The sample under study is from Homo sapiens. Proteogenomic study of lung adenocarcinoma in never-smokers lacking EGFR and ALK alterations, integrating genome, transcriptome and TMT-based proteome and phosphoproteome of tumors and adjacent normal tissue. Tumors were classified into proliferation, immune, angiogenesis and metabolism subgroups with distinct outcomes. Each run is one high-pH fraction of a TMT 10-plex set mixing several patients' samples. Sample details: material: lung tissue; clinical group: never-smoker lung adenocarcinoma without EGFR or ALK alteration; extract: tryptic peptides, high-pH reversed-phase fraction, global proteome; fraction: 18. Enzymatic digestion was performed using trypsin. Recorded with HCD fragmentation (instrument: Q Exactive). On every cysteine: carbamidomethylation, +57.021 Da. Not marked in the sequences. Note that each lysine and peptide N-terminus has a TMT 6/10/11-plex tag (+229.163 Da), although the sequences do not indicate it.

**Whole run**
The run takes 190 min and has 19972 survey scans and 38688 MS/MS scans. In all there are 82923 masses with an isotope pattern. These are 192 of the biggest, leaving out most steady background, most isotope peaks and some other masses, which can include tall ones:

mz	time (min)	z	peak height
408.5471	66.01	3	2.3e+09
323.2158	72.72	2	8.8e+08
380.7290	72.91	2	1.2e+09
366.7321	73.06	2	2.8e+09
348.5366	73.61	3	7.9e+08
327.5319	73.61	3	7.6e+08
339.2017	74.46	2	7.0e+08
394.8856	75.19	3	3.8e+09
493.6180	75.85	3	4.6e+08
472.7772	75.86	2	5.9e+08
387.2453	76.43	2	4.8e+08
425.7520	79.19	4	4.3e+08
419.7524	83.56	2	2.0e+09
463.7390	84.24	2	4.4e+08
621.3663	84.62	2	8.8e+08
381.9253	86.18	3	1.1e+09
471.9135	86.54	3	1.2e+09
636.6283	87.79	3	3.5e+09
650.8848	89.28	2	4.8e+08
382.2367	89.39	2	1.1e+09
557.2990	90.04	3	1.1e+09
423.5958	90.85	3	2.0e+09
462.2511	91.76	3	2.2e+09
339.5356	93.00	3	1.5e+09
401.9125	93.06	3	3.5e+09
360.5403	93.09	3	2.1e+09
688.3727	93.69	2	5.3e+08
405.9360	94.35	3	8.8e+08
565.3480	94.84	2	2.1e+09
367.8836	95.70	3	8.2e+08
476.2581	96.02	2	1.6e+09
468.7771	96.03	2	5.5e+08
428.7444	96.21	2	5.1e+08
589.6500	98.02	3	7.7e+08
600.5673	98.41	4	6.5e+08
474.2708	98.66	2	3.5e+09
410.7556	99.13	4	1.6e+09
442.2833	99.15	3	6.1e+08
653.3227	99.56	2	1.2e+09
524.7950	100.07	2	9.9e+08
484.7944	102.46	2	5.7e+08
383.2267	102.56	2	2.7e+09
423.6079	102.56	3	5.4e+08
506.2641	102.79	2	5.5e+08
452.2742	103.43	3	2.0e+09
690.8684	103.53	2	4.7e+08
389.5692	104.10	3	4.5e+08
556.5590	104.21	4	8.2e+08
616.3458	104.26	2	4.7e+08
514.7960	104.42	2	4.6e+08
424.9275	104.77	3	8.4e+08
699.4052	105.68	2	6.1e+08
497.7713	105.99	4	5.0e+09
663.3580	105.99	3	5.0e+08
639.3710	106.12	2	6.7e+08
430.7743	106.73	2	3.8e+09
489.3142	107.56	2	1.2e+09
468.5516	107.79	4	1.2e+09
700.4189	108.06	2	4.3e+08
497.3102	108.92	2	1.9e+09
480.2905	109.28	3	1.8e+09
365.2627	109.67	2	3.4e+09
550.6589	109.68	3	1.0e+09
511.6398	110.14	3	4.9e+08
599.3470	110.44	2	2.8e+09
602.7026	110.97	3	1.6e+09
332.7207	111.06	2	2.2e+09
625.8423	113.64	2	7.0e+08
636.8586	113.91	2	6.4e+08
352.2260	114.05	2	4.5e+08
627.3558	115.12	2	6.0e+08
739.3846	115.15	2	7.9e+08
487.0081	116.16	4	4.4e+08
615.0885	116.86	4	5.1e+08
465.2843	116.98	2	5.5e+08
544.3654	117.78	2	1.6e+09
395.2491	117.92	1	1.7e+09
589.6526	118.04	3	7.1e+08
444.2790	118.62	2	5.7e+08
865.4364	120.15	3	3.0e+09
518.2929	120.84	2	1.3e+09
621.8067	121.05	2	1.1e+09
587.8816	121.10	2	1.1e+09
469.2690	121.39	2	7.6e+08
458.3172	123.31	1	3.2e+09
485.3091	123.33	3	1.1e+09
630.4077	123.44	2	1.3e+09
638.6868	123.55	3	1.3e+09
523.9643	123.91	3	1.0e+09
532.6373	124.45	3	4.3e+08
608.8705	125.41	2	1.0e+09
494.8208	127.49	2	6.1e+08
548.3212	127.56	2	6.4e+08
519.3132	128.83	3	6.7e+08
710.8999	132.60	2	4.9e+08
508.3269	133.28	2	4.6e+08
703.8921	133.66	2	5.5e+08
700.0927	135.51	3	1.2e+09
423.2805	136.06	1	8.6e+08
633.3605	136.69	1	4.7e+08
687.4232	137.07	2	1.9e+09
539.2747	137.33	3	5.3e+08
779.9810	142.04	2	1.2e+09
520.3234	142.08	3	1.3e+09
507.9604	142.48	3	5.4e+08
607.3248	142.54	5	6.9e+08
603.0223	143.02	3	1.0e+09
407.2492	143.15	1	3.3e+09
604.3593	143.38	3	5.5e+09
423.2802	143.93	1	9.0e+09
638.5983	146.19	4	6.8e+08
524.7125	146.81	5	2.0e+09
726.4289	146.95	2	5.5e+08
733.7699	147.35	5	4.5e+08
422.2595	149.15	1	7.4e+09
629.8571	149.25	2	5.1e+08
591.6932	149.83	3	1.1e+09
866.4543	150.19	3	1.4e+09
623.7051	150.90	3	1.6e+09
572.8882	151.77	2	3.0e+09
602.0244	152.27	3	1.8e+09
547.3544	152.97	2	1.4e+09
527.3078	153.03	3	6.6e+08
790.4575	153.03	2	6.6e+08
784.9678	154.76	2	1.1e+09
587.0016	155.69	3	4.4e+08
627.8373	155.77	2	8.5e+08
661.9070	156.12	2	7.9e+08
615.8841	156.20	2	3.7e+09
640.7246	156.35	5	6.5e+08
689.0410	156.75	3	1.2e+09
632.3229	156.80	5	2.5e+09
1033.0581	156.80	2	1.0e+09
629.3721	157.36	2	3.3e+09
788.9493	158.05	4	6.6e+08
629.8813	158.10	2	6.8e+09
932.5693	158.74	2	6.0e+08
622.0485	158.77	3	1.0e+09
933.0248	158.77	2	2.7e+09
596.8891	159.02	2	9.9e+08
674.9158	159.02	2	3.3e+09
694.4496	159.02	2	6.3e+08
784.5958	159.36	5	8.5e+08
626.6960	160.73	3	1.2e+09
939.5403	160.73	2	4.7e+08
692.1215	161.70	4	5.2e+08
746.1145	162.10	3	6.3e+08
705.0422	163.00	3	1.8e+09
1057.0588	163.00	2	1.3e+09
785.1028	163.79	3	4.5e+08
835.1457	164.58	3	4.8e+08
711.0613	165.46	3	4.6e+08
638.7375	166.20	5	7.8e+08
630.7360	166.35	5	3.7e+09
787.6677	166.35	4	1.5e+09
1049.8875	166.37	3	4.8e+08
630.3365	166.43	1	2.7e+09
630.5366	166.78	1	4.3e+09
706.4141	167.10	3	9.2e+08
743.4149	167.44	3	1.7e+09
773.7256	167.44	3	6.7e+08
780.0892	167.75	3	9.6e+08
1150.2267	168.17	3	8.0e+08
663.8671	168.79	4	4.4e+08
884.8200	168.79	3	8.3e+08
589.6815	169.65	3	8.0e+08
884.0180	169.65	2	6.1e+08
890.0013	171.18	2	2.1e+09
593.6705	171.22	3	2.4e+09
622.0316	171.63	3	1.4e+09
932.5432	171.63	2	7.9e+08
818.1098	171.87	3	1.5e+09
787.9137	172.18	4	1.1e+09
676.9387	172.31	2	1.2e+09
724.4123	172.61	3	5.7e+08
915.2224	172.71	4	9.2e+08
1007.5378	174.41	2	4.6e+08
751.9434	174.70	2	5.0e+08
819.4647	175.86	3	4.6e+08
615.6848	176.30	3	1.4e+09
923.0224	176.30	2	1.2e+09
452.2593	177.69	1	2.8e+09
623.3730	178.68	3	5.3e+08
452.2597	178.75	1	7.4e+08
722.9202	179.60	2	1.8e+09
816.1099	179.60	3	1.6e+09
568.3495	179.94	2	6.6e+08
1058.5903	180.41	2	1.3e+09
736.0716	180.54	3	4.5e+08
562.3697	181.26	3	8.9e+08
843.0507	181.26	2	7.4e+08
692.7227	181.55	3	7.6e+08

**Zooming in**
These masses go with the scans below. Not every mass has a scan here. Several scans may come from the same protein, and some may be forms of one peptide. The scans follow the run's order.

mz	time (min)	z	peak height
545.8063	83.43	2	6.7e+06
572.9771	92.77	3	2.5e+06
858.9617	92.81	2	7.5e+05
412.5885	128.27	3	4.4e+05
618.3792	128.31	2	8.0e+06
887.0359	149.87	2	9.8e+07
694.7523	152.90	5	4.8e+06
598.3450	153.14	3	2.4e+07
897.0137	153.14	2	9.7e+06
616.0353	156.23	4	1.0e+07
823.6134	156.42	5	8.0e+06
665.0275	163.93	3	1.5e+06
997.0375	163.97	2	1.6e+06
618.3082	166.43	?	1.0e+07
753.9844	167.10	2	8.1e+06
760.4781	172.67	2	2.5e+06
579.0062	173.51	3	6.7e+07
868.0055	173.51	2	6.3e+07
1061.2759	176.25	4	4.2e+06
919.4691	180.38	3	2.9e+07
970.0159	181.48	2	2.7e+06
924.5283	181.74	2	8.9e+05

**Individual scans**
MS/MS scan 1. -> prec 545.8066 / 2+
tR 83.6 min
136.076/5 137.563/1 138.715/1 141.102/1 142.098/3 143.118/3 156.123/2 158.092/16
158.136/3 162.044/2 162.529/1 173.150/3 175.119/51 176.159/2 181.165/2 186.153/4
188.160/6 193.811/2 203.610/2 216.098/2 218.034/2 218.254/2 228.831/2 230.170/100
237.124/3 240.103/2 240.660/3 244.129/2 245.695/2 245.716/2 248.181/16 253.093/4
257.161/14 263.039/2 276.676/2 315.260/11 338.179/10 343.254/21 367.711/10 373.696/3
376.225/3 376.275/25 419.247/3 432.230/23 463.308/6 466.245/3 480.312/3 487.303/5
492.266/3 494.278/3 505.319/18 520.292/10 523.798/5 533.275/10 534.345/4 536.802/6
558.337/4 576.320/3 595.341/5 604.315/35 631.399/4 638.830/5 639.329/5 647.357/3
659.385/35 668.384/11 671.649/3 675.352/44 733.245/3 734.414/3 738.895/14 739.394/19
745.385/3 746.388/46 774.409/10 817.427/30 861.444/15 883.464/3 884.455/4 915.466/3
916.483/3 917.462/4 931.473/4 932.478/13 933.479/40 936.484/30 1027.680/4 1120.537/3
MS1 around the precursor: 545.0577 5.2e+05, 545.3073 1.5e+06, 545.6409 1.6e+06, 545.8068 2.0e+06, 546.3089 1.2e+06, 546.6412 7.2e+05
Sequence: SDTAAAAVR (99%)
Fragment assignments: 230.170 [tag ion], 175.119 [y1], 746.388 [b6], 675.352 [b5], 604.315 [b4], 659.385 [y7], 817.427 [b7], 432.230 [b2], 158.092 [y1-NH3], 257.161 [y2-NH3], 774.409 [y8], 533.275 [b3], 536.802 [parent-H2O(2+)], 487.303 [y5], 558.337 [y6], 576.320 [a4], 647.357 [a5], 244.129 [int. TAA]

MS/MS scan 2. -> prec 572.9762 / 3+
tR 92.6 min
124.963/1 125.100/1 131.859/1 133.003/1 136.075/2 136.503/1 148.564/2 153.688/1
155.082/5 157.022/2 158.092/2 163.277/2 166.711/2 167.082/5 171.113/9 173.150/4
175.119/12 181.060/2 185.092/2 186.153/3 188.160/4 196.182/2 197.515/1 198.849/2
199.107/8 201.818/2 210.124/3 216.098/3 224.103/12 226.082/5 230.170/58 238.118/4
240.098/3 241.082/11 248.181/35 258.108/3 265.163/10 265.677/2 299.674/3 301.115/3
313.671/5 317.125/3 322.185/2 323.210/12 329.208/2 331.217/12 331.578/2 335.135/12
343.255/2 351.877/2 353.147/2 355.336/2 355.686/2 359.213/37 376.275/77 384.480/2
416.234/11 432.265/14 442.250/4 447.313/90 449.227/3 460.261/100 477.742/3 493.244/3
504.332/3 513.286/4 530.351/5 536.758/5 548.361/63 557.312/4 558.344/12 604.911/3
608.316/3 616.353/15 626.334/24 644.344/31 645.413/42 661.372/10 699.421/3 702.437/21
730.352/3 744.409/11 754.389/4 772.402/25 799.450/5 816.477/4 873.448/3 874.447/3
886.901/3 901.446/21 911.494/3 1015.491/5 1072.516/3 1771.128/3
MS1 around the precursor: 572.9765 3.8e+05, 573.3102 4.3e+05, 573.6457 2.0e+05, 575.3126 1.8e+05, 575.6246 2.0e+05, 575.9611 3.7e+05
Sequence: ETPSQENGPTAK (99%)
Fragment assignments: 460.261 [b2], 447.313 [y2], 376.275 [y1], 548.361 [y3], 230.170 [tag ion], 645.413 [y4], 359.213 [b1], 644.344 [b4], 772.402 [b5], 626.334 [b4-H2O], 901.446 [b6], 702.437 [y5], 616.353 [a4], 432.265 [a2], 323.210 [y4(2+)], 331.217 [a1], 744.409 [a5], 171.113 [int. TP-CO], 199.107 [int. TP], 1015.491 [b7], 155.082 [int. GP], 530.351 [y3-H2O], 167.082 [int. PS-H2O], 799.450 [y6-NH3], 442.250 [b2-H2O], 754.389 [b5-H2O], 816.477 [y6], 557.312 [b3], 874.447 [a6+i], 1072.516 [b8], 258.108 [int. QE], 873.448 [a6], 216.098 [int. SQ], 240.098 [int. QE-H2O], 301.115 [int. ENG], 265.677 [y3-H2O(2+)], 185.092 [int. PS]

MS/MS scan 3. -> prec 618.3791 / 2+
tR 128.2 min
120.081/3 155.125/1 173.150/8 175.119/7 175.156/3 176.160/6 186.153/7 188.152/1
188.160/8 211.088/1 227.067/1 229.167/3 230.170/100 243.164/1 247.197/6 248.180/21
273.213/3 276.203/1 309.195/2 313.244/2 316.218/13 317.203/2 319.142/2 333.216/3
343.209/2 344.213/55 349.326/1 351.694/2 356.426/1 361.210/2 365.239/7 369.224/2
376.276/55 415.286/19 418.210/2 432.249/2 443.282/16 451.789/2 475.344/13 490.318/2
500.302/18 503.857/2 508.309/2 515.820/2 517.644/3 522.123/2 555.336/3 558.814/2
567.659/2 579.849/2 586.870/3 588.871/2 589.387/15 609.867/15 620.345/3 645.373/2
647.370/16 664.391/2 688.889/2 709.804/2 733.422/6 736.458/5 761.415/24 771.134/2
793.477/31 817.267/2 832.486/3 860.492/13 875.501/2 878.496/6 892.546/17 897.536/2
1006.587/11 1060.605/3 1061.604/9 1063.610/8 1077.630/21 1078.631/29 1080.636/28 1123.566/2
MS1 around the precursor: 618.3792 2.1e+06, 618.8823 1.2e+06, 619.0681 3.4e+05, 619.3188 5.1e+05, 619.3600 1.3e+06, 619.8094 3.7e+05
Sequence: NVGFNVK (99%)
Fragment assignments: 230.170 [tag ion], 344.213 [b1], 376.276 [y1], 793.477 [y5], 761.415 [b5], 415.286 [a2], 500.302 [b3], 892.546 [y6], 647.370 [b4], 443.282 [b2], 589.387 [y3], 609.867 [parent-NH3(2+)], 475.344 [y2], 316.218 [a1], 733.422 [a5], 736.458 [y4], 120.081 [imm(F)], 418.210 [int. VGFN], 319.142 [int. GFN]

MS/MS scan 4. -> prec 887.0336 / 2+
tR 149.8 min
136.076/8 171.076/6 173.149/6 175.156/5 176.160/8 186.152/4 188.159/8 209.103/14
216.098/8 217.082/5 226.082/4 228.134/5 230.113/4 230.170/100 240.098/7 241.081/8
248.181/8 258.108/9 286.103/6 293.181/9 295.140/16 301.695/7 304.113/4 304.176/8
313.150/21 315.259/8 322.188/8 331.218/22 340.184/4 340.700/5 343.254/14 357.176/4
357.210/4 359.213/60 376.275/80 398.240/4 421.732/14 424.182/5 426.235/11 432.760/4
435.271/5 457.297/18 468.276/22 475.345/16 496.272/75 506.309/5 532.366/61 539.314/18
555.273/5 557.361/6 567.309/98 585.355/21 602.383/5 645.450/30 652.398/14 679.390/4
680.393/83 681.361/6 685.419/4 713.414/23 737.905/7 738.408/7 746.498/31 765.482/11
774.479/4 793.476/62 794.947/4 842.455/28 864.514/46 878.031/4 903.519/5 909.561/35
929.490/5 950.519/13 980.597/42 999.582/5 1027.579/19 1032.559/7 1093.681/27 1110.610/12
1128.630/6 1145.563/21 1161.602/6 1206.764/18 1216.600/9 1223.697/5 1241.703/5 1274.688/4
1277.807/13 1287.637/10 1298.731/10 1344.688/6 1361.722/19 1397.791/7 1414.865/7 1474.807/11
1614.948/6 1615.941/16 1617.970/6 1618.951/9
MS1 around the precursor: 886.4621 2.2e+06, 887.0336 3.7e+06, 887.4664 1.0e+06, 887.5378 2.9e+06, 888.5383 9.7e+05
Sequence: EHALLAYTLGVK (99%)
Fragment assignments: 230.170 [tag ion], 567.309 [b3], 680.393 [b4], 376.275 [y1], 496.272 [b2], 793.476 [b5], 532.366 [y3], 359.213 [b1], 864.514 [b6], 980.597 [y7], 909.561 [y6], 746.498 [y5], 645.450 [y4], 1093.681 [y8], 331.218 [a1], 468.276 [a2], 1027.579 [b7], 539.314 [a3], 1206.764 [y9], 475.345 [y2], 652.398 [a4], 209.103 [int. HA], 1277.807 [y10], 1110.610 [b8-H2O], 765.482 [a5], 1298.731 [b10], 322.188 [int. HAL], 136.076 [imm(Y)], 1397.791 [b11], 1414.865 [y11], 1128.630 [b8], 435.271 [int. HALL], 999.582 [a7], 1241.703 [b9], 1223.697 [b9-H2O], 432.760 [b6(2+)], 878.031 [parent-H2O(2+)]

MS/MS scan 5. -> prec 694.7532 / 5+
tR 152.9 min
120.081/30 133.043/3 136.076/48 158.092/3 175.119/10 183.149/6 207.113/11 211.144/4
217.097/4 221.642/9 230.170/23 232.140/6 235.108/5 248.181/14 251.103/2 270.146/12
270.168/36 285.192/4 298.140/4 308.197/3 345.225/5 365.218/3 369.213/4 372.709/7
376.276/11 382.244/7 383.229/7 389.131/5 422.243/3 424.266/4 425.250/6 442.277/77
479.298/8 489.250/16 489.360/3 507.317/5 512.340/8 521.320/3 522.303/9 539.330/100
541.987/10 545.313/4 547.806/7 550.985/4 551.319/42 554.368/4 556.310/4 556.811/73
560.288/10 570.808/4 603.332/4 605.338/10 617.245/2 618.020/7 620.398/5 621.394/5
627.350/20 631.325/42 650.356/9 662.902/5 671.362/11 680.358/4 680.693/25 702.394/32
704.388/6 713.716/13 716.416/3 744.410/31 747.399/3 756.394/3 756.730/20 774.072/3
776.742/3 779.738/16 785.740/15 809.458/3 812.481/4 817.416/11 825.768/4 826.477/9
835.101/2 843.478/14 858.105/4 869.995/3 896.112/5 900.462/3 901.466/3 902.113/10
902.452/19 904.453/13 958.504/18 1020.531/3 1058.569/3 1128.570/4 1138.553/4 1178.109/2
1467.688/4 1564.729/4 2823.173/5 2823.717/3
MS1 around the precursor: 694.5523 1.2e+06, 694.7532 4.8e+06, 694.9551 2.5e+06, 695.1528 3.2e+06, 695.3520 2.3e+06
Sequence: SGDAAIVDMVPGKPM(ox)CVESFSDYPPLGR (70%); alternatively SGDAAIVDM(ox)VPGKPMCVESFSDYPPLGR (25%)
Fragment assignments for the leading candidate: 539.330 [y5], 442.277 [y4], 136.076 [imm(Y)], 631.325 [b5], 270.168 [y5(2+)], 702.394 [y6], 744.410 [b6], 120.081 [imm(F)], 230.170 [tag ion], 958.504 [b8], 489.250 [b3], 843.478 [b7], 904.453 [y8], 207.113 [int. SF-CO], 817.416 [y7], 560.288 [b4], 175.119 [y1], 522.303 [y5-NH3], 221.642 [y4(2+)], 512.340 [int. PGK], 183.149 [int. PL-CO], 425.250 [y4-NH3], 232.140 [y2], 345.225 [y3], 235.108 [int. SF], 603.332 [a5], 1138.553 [y10], 211.144 [int. PL], 217.097 [int. SF-H2O], 424.266 [y4-H2O], 716.416 [a6], 133.043 [imm(C(cam))], 158.092 [y1-NH3], 308.197 [int. PPL], 365.218 [int. PPLG]

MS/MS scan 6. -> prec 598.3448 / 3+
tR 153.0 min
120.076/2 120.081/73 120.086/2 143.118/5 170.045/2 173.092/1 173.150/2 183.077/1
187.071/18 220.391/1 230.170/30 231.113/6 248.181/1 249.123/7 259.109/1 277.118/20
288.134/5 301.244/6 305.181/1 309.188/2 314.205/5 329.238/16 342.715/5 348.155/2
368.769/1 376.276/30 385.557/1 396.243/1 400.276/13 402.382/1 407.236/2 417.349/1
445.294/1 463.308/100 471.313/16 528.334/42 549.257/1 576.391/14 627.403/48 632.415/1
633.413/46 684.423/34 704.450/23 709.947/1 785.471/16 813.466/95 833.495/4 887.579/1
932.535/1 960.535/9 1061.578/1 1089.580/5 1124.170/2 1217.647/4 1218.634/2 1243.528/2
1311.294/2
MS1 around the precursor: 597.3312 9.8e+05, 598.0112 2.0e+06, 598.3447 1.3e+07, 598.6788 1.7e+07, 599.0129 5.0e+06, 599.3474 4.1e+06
Sequence: VAAGVGEFEAGISK (99%)
Fragment assignments: 463.308 [y2], 813.466 [b7], 120.081 [imm(F)], 627.403 [b5], 633.413 [y4], 528.334 [b4], 684.423 [b6], 376.276 [y1], 230.170 [tag ion], 704.450 [y5], 277.118 [int. EF], 187.071 [int. GE], 471.313 [b3], 785.471 [a7], 329.238 [b1], 576.391 [y3], 400.276 [b2], 960.535 [b8], 249.123 [int. EF-CO], 301.244 [a1], 1089.580 [b9], 833.495 [y6], 1217.647 [b11], 348.155 [int. FEA], 932.535 [a8], 259.109 [int. EF-H2O], 445.294 [y2-H2O], 1061.578 [a9]

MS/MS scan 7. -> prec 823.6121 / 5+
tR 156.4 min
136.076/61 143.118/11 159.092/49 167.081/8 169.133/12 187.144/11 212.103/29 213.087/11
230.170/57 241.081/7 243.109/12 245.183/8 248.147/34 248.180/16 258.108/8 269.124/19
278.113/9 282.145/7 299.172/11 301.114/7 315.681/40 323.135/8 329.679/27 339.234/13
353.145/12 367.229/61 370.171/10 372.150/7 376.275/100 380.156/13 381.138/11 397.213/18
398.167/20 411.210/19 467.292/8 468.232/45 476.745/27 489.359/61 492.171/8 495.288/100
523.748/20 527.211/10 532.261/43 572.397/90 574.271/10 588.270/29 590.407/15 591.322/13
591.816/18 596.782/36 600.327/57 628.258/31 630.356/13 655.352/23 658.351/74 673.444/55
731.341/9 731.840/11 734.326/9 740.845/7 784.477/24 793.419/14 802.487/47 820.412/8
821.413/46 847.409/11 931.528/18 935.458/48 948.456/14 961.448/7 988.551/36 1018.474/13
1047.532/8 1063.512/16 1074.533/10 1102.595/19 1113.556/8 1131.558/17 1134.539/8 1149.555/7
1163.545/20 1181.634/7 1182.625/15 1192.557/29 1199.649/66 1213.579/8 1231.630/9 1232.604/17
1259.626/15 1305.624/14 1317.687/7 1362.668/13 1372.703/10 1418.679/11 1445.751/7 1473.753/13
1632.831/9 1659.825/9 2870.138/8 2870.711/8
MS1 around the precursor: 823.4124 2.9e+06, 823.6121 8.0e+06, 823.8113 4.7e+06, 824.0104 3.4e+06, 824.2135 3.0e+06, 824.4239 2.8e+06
Sequence: HQYYNQEWTLWDRFEVQGLQPNGEEM(ox)TLK (90%)
Fragment assignments: 495.288 [b2], 376.275 [y1], 572.397 [y3-H2O], 658.351 [b3], 1199.649 [y9-CH4SO], 136.076 [imm(Y)], 489.359 [y2], 367.229 [b1], 230.170 [tag ion], 673.444 [y4-CH4SO], 159.092 [imm(W)], 935.458 [b5], 802.487 [y5-CH4SO], 821.413 [b4], 468.232 [b5(2+)], 532.261 [b6(2+)], 988.551 [y7-CH4SO], 596.782 [b7(2+)], 248.147 [b2(2+)], 212.103 [int. PN], 1192.557 [b7], 588.270 [b7-NH3(2+)], 329.679 [b3(2+)], 1163.545 [b15(2+)], 398.167 [int. PNGE], 523.748 [b6-NH3(2+)], 411.210 [b4(2+)], 269.124 [int. PNG], 1102.595 [y8-CH4SO], 931.528 [y6-CH4SO], 1063.512 [b6], 590.407 [y3], 793.419 [a4], 1305.624 [b18(2+)], 630.356 [a3], 339.234 [a1], 243.109 [int. NQ], 299.172 [int. QGL], 731.840 [b9-H2O(2+)+i], 527.211 [int. PNGEE], 731.341 [b9-H2O(2+)], 278.113 [int. YN], 245.183 [y2(2+)], 467.292 [a2], 258.108 [int. QE], 301.114 [int. NGE], 1149.555 [y8-NH3], 372.150 [int. NQE]

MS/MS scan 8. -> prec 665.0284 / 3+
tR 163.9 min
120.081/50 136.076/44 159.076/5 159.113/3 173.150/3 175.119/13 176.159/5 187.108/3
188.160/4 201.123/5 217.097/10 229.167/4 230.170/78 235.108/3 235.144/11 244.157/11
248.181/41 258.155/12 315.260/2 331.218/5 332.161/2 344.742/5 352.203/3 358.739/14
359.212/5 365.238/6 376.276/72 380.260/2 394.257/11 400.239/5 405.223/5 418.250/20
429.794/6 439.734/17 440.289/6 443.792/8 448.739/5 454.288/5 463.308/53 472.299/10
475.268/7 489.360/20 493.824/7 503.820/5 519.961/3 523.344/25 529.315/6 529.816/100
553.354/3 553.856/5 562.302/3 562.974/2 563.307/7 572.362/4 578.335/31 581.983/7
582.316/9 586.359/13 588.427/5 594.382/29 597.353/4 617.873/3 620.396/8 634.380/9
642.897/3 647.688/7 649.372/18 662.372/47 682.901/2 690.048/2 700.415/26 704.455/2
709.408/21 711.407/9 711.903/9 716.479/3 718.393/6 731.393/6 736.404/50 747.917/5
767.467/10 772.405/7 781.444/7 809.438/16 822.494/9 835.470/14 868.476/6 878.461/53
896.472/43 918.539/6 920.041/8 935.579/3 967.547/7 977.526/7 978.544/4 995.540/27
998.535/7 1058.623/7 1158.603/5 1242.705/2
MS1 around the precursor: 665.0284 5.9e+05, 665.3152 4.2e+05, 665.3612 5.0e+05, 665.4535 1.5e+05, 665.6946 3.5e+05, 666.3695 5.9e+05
Sequence: TSPFFSVYVSADSK (99%)
Fragment assignments: 230.170 [tag ion], 376.276 [y1], 463.308 [y2], 878.461 [b6-H2O], 736.404 [y5], 120.081 [imm(F)], 662.372 [b4], 136.076 [imm(Y)], 896.472 [b6], 578.335 [y3], 995.540 [b7], 418.250 [b2], 649.372 [y4], 809.438 [b5], 835.470 [y6], 217.097 [int. FS-H2O], 634.380 [a4], 998.535 [y7], 781.444 [a5], 967.547 [a7], 977.526 [b7-H2O], 718.393 [y5-H2O], 868.476 [a6], 159.076 [int. SA], 331.218 [b1], 1158.603 [b8], 400.239 [b2-H2O], 159.113 [int. SV-CO], 235.108 [int. FS], 187.108 [int. SV], 332.161 [int. SPF]

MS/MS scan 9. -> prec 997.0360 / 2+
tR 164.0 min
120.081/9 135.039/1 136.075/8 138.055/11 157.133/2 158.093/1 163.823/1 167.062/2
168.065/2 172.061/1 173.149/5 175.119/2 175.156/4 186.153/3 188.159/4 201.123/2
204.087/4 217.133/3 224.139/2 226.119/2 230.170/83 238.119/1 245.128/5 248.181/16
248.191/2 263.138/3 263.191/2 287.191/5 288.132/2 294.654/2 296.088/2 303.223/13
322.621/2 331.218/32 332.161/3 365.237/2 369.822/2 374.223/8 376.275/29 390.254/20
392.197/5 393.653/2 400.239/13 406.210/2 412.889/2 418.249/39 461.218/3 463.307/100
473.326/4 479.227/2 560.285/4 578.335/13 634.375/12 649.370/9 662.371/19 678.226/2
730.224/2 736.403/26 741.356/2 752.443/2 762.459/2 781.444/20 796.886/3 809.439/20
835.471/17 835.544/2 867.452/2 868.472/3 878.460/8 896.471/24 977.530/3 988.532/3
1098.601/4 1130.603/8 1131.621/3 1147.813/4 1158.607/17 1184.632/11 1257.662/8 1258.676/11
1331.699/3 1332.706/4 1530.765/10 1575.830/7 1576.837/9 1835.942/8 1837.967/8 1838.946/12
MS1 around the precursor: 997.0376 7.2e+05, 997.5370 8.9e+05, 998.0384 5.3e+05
Same neutral mass as scan 8, in a different charge state and at about the same time. Recurring here: scan 8's b6, b8, y1, y2, y3, y4, y5 and y6.
Sequence: TSPFFSVYVSADSK (99%)
Fragment assignments: 463.307 [y2], 230.170 [tag ion], 418.249 [b2], 331.218 [b1], 376.275 [y1], 736.403 [y5], 896.471 [b6], 809.439 [b5], 390.254 [a2], 781.444 [a5], 662.371 [b4], 1158.607 [b8], 835.471 [y6], 303.223 [a1], 400.239 [b2-H2O], 578.335 [y3], 634.375 [a4], 1258.676 [b9+i], 1184.632 [y9], 1530.765 [b12], 1576.837 [y12+i], 649.370 [y4], 120.081 [imm(F)], 136.075 [imm(Y)], 878.460 [b6-H2O], 1130.603 [a8], 1257.662 [b9], 1575.830 [y12], 245.128 [int. PF], 392.197 [int. PFF], 1332.706 [y10+i], 1331.699 [y10], 988.532 [parent-NH3(2+)], 868.472 [a6], 263.138 [int. VY], 332.161 [int. SPF], 977.530 [b7-H2O], 217.133 [int. PF-CO], 741.356 [int. PFFSVY], 479.227 [int. SPFF]

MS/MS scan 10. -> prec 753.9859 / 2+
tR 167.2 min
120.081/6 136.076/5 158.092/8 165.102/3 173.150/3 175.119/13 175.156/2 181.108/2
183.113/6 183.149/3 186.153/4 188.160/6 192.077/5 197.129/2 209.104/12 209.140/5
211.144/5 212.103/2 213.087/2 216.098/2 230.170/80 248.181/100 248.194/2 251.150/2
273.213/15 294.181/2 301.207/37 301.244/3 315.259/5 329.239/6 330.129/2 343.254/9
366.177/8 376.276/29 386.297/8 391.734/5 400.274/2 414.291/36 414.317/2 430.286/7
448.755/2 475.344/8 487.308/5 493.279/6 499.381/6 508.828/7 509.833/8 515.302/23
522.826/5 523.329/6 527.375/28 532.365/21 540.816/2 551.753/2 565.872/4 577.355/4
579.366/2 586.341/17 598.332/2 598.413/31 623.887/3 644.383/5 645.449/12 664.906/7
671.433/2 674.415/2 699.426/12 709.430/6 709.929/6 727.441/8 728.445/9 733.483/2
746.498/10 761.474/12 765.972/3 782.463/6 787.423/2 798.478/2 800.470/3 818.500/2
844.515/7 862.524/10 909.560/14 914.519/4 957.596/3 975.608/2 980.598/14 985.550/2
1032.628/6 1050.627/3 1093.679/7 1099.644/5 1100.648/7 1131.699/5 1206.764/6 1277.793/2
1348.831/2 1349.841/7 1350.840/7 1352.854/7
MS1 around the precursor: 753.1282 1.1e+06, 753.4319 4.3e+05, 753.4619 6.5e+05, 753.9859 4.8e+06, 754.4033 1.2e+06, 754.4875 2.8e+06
Relative to scan 4, the neutral mass is about 266.10 Da lighter. Recurring here: scan 4's y2, y3, y4, y5, y6, y7, y8 and y9. Moved by the same mass: that scan's b3 to 301.207 (b1 here), b4 to 414.291 (b2 here), b5 to 527.375 (b3 here), b6 to 598.413 (b4 here), b7 to 761.474 (b5 here).
Sequence: ALLAYTLGVK (99%)
Fragment assignments: 230.170 [tag ion], 301.207 [b1], 414.291 [b2], 598.413 [b4], 376.276 [y1], 527.375 [b3], 532.365 [y3], 273.213 [a1], 909.560 [y6], 980.598 [y7], 761.474 [b5], 645.449 [y4], 746.498 [y5], 862.524 [b6], 386.297 [a2], 475.344 [y2], 1093.679 [y8], 844.515 [b6-H2O], 499.381 [a3], 1032.628 [b8], 1206.764 [y9], 136.076 [imm(Y)], 1131.699 [b9], 957.596 [b7-H2O], 975.608 [b7], 733.483 [a5]

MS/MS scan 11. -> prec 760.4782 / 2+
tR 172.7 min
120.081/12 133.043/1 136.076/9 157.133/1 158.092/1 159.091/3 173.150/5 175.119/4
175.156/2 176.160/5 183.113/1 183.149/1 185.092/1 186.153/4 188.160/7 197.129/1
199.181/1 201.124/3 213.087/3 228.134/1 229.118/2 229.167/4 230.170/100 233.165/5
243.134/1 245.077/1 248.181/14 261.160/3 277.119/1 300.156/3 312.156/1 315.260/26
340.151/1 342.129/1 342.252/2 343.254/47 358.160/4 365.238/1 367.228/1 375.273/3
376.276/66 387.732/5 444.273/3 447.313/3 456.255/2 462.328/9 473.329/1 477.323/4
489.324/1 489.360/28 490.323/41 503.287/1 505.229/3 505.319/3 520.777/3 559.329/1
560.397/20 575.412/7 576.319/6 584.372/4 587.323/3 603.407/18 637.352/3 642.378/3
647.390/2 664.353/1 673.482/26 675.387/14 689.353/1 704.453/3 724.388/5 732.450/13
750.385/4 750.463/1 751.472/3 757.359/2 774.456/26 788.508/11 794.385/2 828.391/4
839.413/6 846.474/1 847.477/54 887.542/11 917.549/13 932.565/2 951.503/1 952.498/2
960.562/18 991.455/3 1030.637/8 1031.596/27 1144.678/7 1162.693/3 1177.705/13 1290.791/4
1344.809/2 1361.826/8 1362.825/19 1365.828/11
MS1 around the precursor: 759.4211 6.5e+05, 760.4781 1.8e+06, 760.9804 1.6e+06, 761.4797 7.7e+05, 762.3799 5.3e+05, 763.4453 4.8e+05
Sequence: LFIEDLAIK (99%)
Fragment assignments: 230.170 [tag ion], 376.276 [y1], 847.477 [b5], 343.254 [b1], 490.323 [b2], 489.360 [y2], 1031.596 [b7], 673.482 [y4], 315.260 [a1], 560.397 [y3], 603.407 [b3], 960.562 [b6], 732.450 [b4], 1177.705 [y8], 917.549 [y6], 120.081 [imm(F)], 788.508 [y5], 462.328 [a2], 1030.637 [y7], 1144.678 [b8], 575.412 [a3], 233.165 [int. FI-CO], 358.160 [int. IED], 261.160 [int. FI], 300.156 [int. DLA], 704.453 [a4], 751.472 [parent-H2O(2+)], 505.229 [int. FIED], 201.124 [int. DL-CO], 932.565 [a6], 229.118 [int. DL], 245.077 [int. ED], 340.151 [int. IED-H2O], 243.134 [int. IE]

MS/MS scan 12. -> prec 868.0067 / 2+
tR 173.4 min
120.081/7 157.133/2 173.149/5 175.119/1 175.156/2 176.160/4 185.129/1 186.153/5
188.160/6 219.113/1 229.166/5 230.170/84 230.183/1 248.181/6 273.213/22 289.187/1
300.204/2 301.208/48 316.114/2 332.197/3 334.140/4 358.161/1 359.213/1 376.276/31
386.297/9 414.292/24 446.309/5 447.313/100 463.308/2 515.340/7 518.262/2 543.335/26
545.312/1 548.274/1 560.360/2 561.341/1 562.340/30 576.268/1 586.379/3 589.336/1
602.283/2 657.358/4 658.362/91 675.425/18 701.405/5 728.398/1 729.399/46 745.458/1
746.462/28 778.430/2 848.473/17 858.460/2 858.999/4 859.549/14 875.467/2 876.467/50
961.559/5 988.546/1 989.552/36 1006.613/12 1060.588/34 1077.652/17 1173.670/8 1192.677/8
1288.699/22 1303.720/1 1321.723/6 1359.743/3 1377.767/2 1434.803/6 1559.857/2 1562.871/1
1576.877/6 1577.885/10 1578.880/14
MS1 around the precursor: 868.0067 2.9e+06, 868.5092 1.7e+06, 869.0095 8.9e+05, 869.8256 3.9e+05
Sequence: ALEDAFLAIDAK (99%)
Fragment assignments: 447.313 [y2], 658.362 [b4], 230.170 [tag ion], 876.467 [b6], 301.208 [b1], 729.399 [b5], 989.552 [b7], 1060.588 [b8], 376.276 [y1], 562.340 [y3], 746.462 [y5], 543.335 [b3], 414.292 [b2], 273.213 [a1], 1288.699 [b10], 675.425 [y4], 1077.652 [y8], 848.473 [a6], 859.549 [y6], 1006.613 [y7], 386.297 [a2], 1192.677 [y9], 1173.670 [b9], 120.081 [imm(F)], 515.340 [a3], 1434.803 [y11], 1321.723 [y10], 701.405 [a5], 961.559 [a7], 334.140 [int. DAF], 858.999 [parent-H2O(2+)], 332.197 [int. AFL], 1359.743 [b11], 157.133 [int. LA-CO], 316.114 [int. EDA], 858.460 [b6-H2O], 185.129 [int. LA], 219.113 [int. AF], 545.312 [y3-NH3], 1303.720 [y10-H2O], 358.161 [int. LED]

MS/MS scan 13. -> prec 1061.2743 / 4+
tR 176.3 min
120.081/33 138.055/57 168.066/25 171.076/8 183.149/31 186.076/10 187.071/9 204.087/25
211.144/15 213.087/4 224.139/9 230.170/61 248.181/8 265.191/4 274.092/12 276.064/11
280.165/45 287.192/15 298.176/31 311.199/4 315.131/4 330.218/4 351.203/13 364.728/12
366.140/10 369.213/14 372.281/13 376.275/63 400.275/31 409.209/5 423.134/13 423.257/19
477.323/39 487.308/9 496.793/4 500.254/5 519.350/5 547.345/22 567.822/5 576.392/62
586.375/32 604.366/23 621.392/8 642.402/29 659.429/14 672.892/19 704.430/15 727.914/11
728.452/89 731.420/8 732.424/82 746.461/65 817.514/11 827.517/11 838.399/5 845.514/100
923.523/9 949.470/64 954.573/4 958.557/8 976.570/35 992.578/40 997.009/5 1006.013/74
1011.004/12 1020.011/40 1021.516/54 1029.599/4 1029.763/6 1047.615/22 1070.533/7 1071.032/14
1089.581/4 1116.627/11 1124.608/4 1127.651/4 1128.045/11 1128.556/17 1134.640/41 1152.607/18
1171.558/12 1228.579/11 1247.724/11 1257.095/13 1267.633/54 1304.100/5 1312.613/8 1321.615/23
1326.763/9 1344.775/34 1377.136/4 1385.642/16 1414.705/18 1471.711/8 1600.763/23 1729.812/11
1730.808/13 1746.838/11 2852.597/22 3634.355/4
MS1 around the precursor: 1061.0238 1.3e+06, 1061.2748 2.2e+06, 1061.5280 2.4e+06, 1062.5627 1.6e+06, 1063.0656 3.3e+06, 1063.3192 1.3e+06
Sequence: GLFGQLFCDFGEEM(ox)ILTDSNGEQPLSAM(ox)VSMVTK (40%); alternatively GLFGQLFCDFGEEMILTDSNGEQPLSAM(ox)VSM(ox)VTK (35%); alternatively GLFGQLFCDFGEEM(ox)ILTDSNGEQPLSAMVSM(ox)VTK (15%)
Fragment assignments for the leading candidate: 845.514 [b6], 732.424 [b5], 376.275 [y1], 576.392 [y3], 230.170 [tag ion], 1267.633 [b9], 280.165 [int. PLS-H2O], 1134.640 [y9-CH4SO], 992.578 [b7], 1020.011 [y17(2+)], 477.323 [y2], 976.570 [y7-CH4SO], 1344.775 [y11-CH4SO], 120.081 [imm(F)], 400.275 [b2], 298.176 [int. PLS], 604.366 [b4], 1600.763 [b12], 547.345 [b3], 1152.607 [b8], 1414.705 [b10], 704.430 [a5], 287.192 [b1], 369.213 [int. PLSA], 1071.032 [y18(2+)+i], 1730.808 [b13+i], 372.281 [a2], 423.134 [int. FCD], 1011.004 [y17-H2O(2+)], 1729.812 [b13], 817.514 [a6], 1247.724 [y10-CH4SO], 1471.711 [b11], 1070.533 [y18(2+)], 519.350 [a3], 1124.608 [a8], 315.131 [int. GEQ]

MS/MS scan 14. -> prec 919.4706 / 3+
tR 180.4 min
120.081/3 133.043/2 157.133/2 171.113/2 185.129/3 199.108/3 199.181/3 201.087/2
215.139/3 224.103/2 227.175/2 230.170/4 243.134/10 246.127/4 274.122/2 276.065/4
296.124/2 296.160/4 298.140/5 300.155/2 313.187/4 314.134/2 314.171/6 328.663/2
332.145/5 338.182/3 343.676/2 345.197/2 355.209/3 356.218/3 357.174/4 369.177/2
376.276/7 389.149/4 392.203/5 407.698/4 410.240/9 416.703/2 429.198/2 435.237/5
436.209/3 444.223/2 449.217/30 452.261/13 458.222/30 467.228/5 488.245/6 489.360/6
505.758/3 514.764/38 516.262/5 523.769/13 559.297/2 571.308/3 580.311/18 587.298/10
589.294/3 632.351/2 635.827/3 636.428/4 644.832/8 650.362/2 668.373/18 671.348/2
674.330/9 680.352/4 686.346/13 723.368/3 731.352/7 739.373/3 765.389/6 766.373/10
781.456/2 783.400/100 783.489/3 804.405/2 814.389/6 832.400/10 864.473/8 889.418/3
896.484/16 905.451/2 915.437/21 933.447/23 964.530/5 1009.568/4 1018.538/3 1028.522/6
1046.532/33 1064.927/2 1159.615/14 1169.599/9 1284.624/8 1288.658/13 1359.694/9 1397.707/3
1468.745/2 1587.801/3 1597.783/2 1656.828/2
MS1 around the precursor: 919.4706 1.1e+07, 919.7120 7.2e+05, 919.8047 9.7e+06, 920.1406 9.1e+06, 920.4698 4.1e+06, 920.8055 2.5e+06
Sequence: DGNASGTTLLEALDCILPPTRPTD (99%)
Fragment assignments: 783.400 [y7], 1046.532 [b9], 933.447 [b8], 915.437 [b8-H2O], 896.484 [y8], 1159.615 [b10], 452.261 [int. PPTR], 686.346 [y6], 1288.658 [b11], 832.400 [b7], 587.298 [b4], 243.134 [int. LE], 766.373 [y7-NH3], 1169.599 [y10], 674.330 [b5], 1359.694 [b12], 1284.624 [y11], 731.352 [b6], 488.245 [y4], 1028.522 [b9-H2O], 765.389 [y7-H2O], 814.389 [b7-H2O], 314.171 [int. LEA], 516.262 [b3], 332.145 [y3], 392.203 [y7(2+)], 246.127 [int. CI-CO], 1009.568 [y9], 276.065 [int. DC], 389.149 [int. LDC], 296.160 [int. PPT], 230.170 [tag ion], 1397.707 [y12], 199.108 [int. PT], 1587.801 [b14], 355.209 [int. PTR], 356.218 [int. LLE], 215.139 [int. TL], 199.181 [int. LL-CO], 1018.538 [a9], 185.129 [int. AL], 589.294 [y5], 227.175 [int. LL], 1468.745 [y13], 274.122 [int. CI], 343.676 [y6(2+)], 314.134 [y3-H2O], 300.155 [int. ALD], 133.043 [imm(C(cam))], 650.362 [int. PPTRPT], 157.133 [int. AL-CO], 429.198 [int. EALD], 201.087 [int. EA], 905.451 [a8], 345.197 [b1], 804.405 [a7], 171.113 [int. PT-CO], 1597.783 [y14]

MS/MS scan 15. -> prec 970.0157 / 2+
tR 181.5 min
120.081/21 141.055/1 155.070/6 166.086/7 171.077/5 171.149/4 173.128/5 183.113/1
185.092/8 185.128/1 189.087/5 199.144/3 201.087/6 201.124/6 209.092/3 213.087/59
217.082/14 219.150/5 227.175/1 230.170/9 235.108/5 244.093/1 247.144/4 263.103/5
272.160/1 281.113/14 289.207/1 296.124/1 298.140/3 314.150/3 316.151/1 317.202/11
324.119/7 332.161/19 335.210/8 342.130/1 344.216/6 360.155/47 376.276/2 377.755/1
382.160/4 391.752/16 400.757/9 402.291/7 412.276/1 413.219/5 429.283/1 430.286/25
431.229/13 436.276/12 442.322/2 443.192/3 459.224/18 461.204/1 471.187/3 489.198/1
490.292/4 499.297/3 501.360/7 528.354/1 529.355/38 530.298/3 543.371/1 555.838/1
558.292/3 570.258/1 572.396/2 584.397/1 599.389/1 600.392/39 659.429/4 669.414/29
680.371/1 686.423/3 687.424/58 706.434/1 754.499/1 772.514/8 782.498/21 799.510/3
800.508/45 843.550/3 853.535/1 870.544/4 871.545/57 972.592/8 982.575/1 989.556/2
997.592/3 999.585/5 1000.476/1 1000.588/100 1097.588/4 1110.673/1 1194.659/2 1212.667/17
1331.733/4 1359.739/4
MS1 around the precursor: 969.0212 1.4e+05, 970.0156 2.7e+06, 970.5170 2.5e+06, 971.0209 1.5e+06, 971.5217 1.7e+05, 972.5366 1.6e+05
Sequence: SLVASLAEPDFVVTDF (99%)
Fragment assignments: 1000.588 [b8], 213.087 [int. PD], 687.424 [b5], 871.545 [b7], 360.155 [int. PDF], 800.508 [b6], 600.392 [b4], 529.355 [b3], 669.414 [b5-H2O], 430.286 [b2], 782.498 [b6-H2O], 120.081 [imm(F)], 459.224 [int. PDFV], 1212.667 [b10], 217.082 [int. TD], 281.113 [y2], 317.202 [b1], 230.170 [tag ion], 972.592 [a8], 772.514 [a6], 185.092 [int. PD-CO], 324.119 [int. EPD-H2O], 166.086 [y1], 501.360 [a3], 402.291 [a2], 201.124 [int. SL], 201.087 [int. AE], 263.103 [y2-H2O], 189.087 [int. TD-CO], 219.150 [int. FV-CO], 173.128 [int. SL-CO], 247.144 [int. FV], 659.429 [a5], 171.149 [int. VV-CO], 1331.733 [a11], 382.160 [y3], 1359.739 [b11], 298.140 [int. AEP], 843.550 [a7], 558.292 [int. PDFVV], 199.144 [int. VV], 1194.659 [b10-H2O], 572.396 [a4], 412.276 [b2-H2O], 982.575 [b8-H2O], 489.198 [int. EPDF], 183.113 [int. SL-H2O], 185.128 [int. LA], 342.130 [int. EPD], 289.207 [a1], 316.151 [int. VTD], 853.535 [b7-H2O], 272.160 [int. ASL]

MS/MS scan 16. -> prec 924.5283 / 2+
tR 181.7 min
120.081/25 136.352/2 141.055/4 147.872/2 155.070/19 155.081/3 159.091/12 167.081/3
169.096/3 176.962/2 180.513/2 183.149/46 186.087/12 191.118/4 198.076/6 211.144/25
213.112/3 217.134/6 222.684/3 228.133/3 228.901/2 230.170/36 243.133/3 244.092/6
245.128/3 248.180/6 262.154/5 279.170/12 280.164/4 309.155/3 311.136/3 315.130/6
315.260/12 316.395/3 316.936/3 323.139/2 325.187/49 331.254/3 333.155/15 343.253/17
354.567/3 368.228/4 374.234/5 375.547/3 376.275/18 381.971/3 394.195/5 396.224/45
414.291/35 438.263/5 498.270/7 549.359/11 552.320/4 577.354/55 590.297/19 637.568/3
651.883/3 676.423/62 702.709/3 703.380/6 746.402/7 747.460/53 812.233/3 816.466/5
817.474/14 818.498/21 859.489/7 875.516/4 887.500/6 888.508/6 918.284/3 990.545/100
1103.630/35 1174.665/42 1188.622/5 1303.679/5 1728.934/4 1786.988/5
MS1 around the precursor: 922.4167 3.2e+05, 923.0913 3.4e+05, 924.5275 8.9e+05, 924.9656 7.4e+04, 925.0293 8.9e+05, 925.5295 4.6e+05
Sequence: LAYVAAGDLAPINAFI (99%)
Fragment assignments: 990.545 [b8], 676.423 [b4], 577.354 [b3], 747.460 [b5], 325.187 [int. PIN], 183.149 [int. PI-CO], 396.224 [int. APIN], 1174.665 [b10], 230.170 [tag ion], 1103.630 [b9], 414.291 [b2], 120.081 [imm(F)], 211.144 [int. PI], 818.498 [b6], 343.253 [b1], 333.155 [int. NAF], 279.170 [y2], 315.260 [a1], 186.087 [int. NA], 549.359 [a3], 244.092 [int. AGD], 315.130 [int. AAGD], 875.516 [b7], 228.133 [int. IN], 169.096 [int. AP]

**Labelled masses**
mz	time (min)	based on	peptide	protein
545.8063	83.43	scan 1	SDTAAAAVR	UBA1
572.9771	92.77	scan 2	ETPSQENGPTAK	PPM1G
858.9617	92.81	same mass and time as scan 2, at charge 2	ETPSQENGPTAK	PPM1G
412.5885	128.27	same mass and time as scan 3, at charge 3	NVGFNVK	EEF1A1 (or a close relative)
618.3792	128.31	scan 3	NVGFNVK	EEF1A1 (or a close relative)
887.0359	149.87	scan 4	EHALLAYTLGVK	EEF1A1 (or a close relative)
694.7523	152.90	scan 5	SGDAAIVDMVPGKPM(ox)CVESFSDYPPLGR (site uncertain)	EEF1A1 (or a close relative)
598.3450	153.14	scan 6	VAAGVGEFEAGISK	EEF1A1 (or a close relative)
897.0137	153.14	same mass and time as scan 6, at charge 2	VAAGVGEFEAGISK	EEF1A1 (or a close relative)
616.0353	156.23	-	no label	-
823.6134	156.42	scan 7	HQYYNQEWTLWDRFEVQGLQPNGEEM(ox)TLK	UBA1
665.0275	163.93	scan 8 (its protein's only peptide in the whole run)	TSPFFSVYVSADSK	ECE1 (rests on one peptide)
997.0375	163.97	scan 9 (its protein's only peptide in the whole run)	TSPFFSVYVSADSK	ECE1 (rests on one peptide)
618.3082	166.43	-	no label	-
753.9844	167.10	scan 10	ALLAYTLGVK	EEF1A1 (or a close relative)
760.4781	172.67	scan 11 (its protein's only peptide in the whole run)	LFIEDLAIK	TARBP1 (rests on one peptide)
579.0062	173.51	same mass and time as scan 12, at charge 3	ALEDAFLAIDAK	PPM1G
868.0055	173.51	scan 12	ALEDAFLAIDAK	PPM1G
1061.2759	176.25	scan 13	GLFGQLFCDFGEEM(ox)ILTDSNGEQPLSAM(ox)VSMVTK (site uncertain)	UBA1
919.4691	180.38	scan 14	DGNASGTTLLEALDCILPPTRPTD	EEF1A1 (or a close relative)
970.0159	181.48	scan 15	SLVASLAEPDFVVTDF	UBA1
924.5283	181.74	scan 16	LAYVAAGDLAPINAFI	UBA1

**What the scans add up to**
- Scans 1, 7, 13, 15 and 16: 5 peptides of Ubiquitin-like modifier-activating enzyme 1 (UBA1, P22314). These scans cover residues 193-226, 305-320, 386-401, 529-537 and 945-973 of its 1058 residues.
- Scans 2 and 12: 2 peptides of Protein phosphatase 1G (PPM1G, O15355). These scans cover residues 93-104 and 198-209 of its 546 residues.
- Scans 3, 4, 5, 6, 10 and 14: 6 peptides of Elongation factor 1-alpha 1 (EEF1A1, P68104). These scans cover residues 116-129, 135-146, 220-243, 307-313 and 396-423 of its 462 residues. Each could also come from a close relative.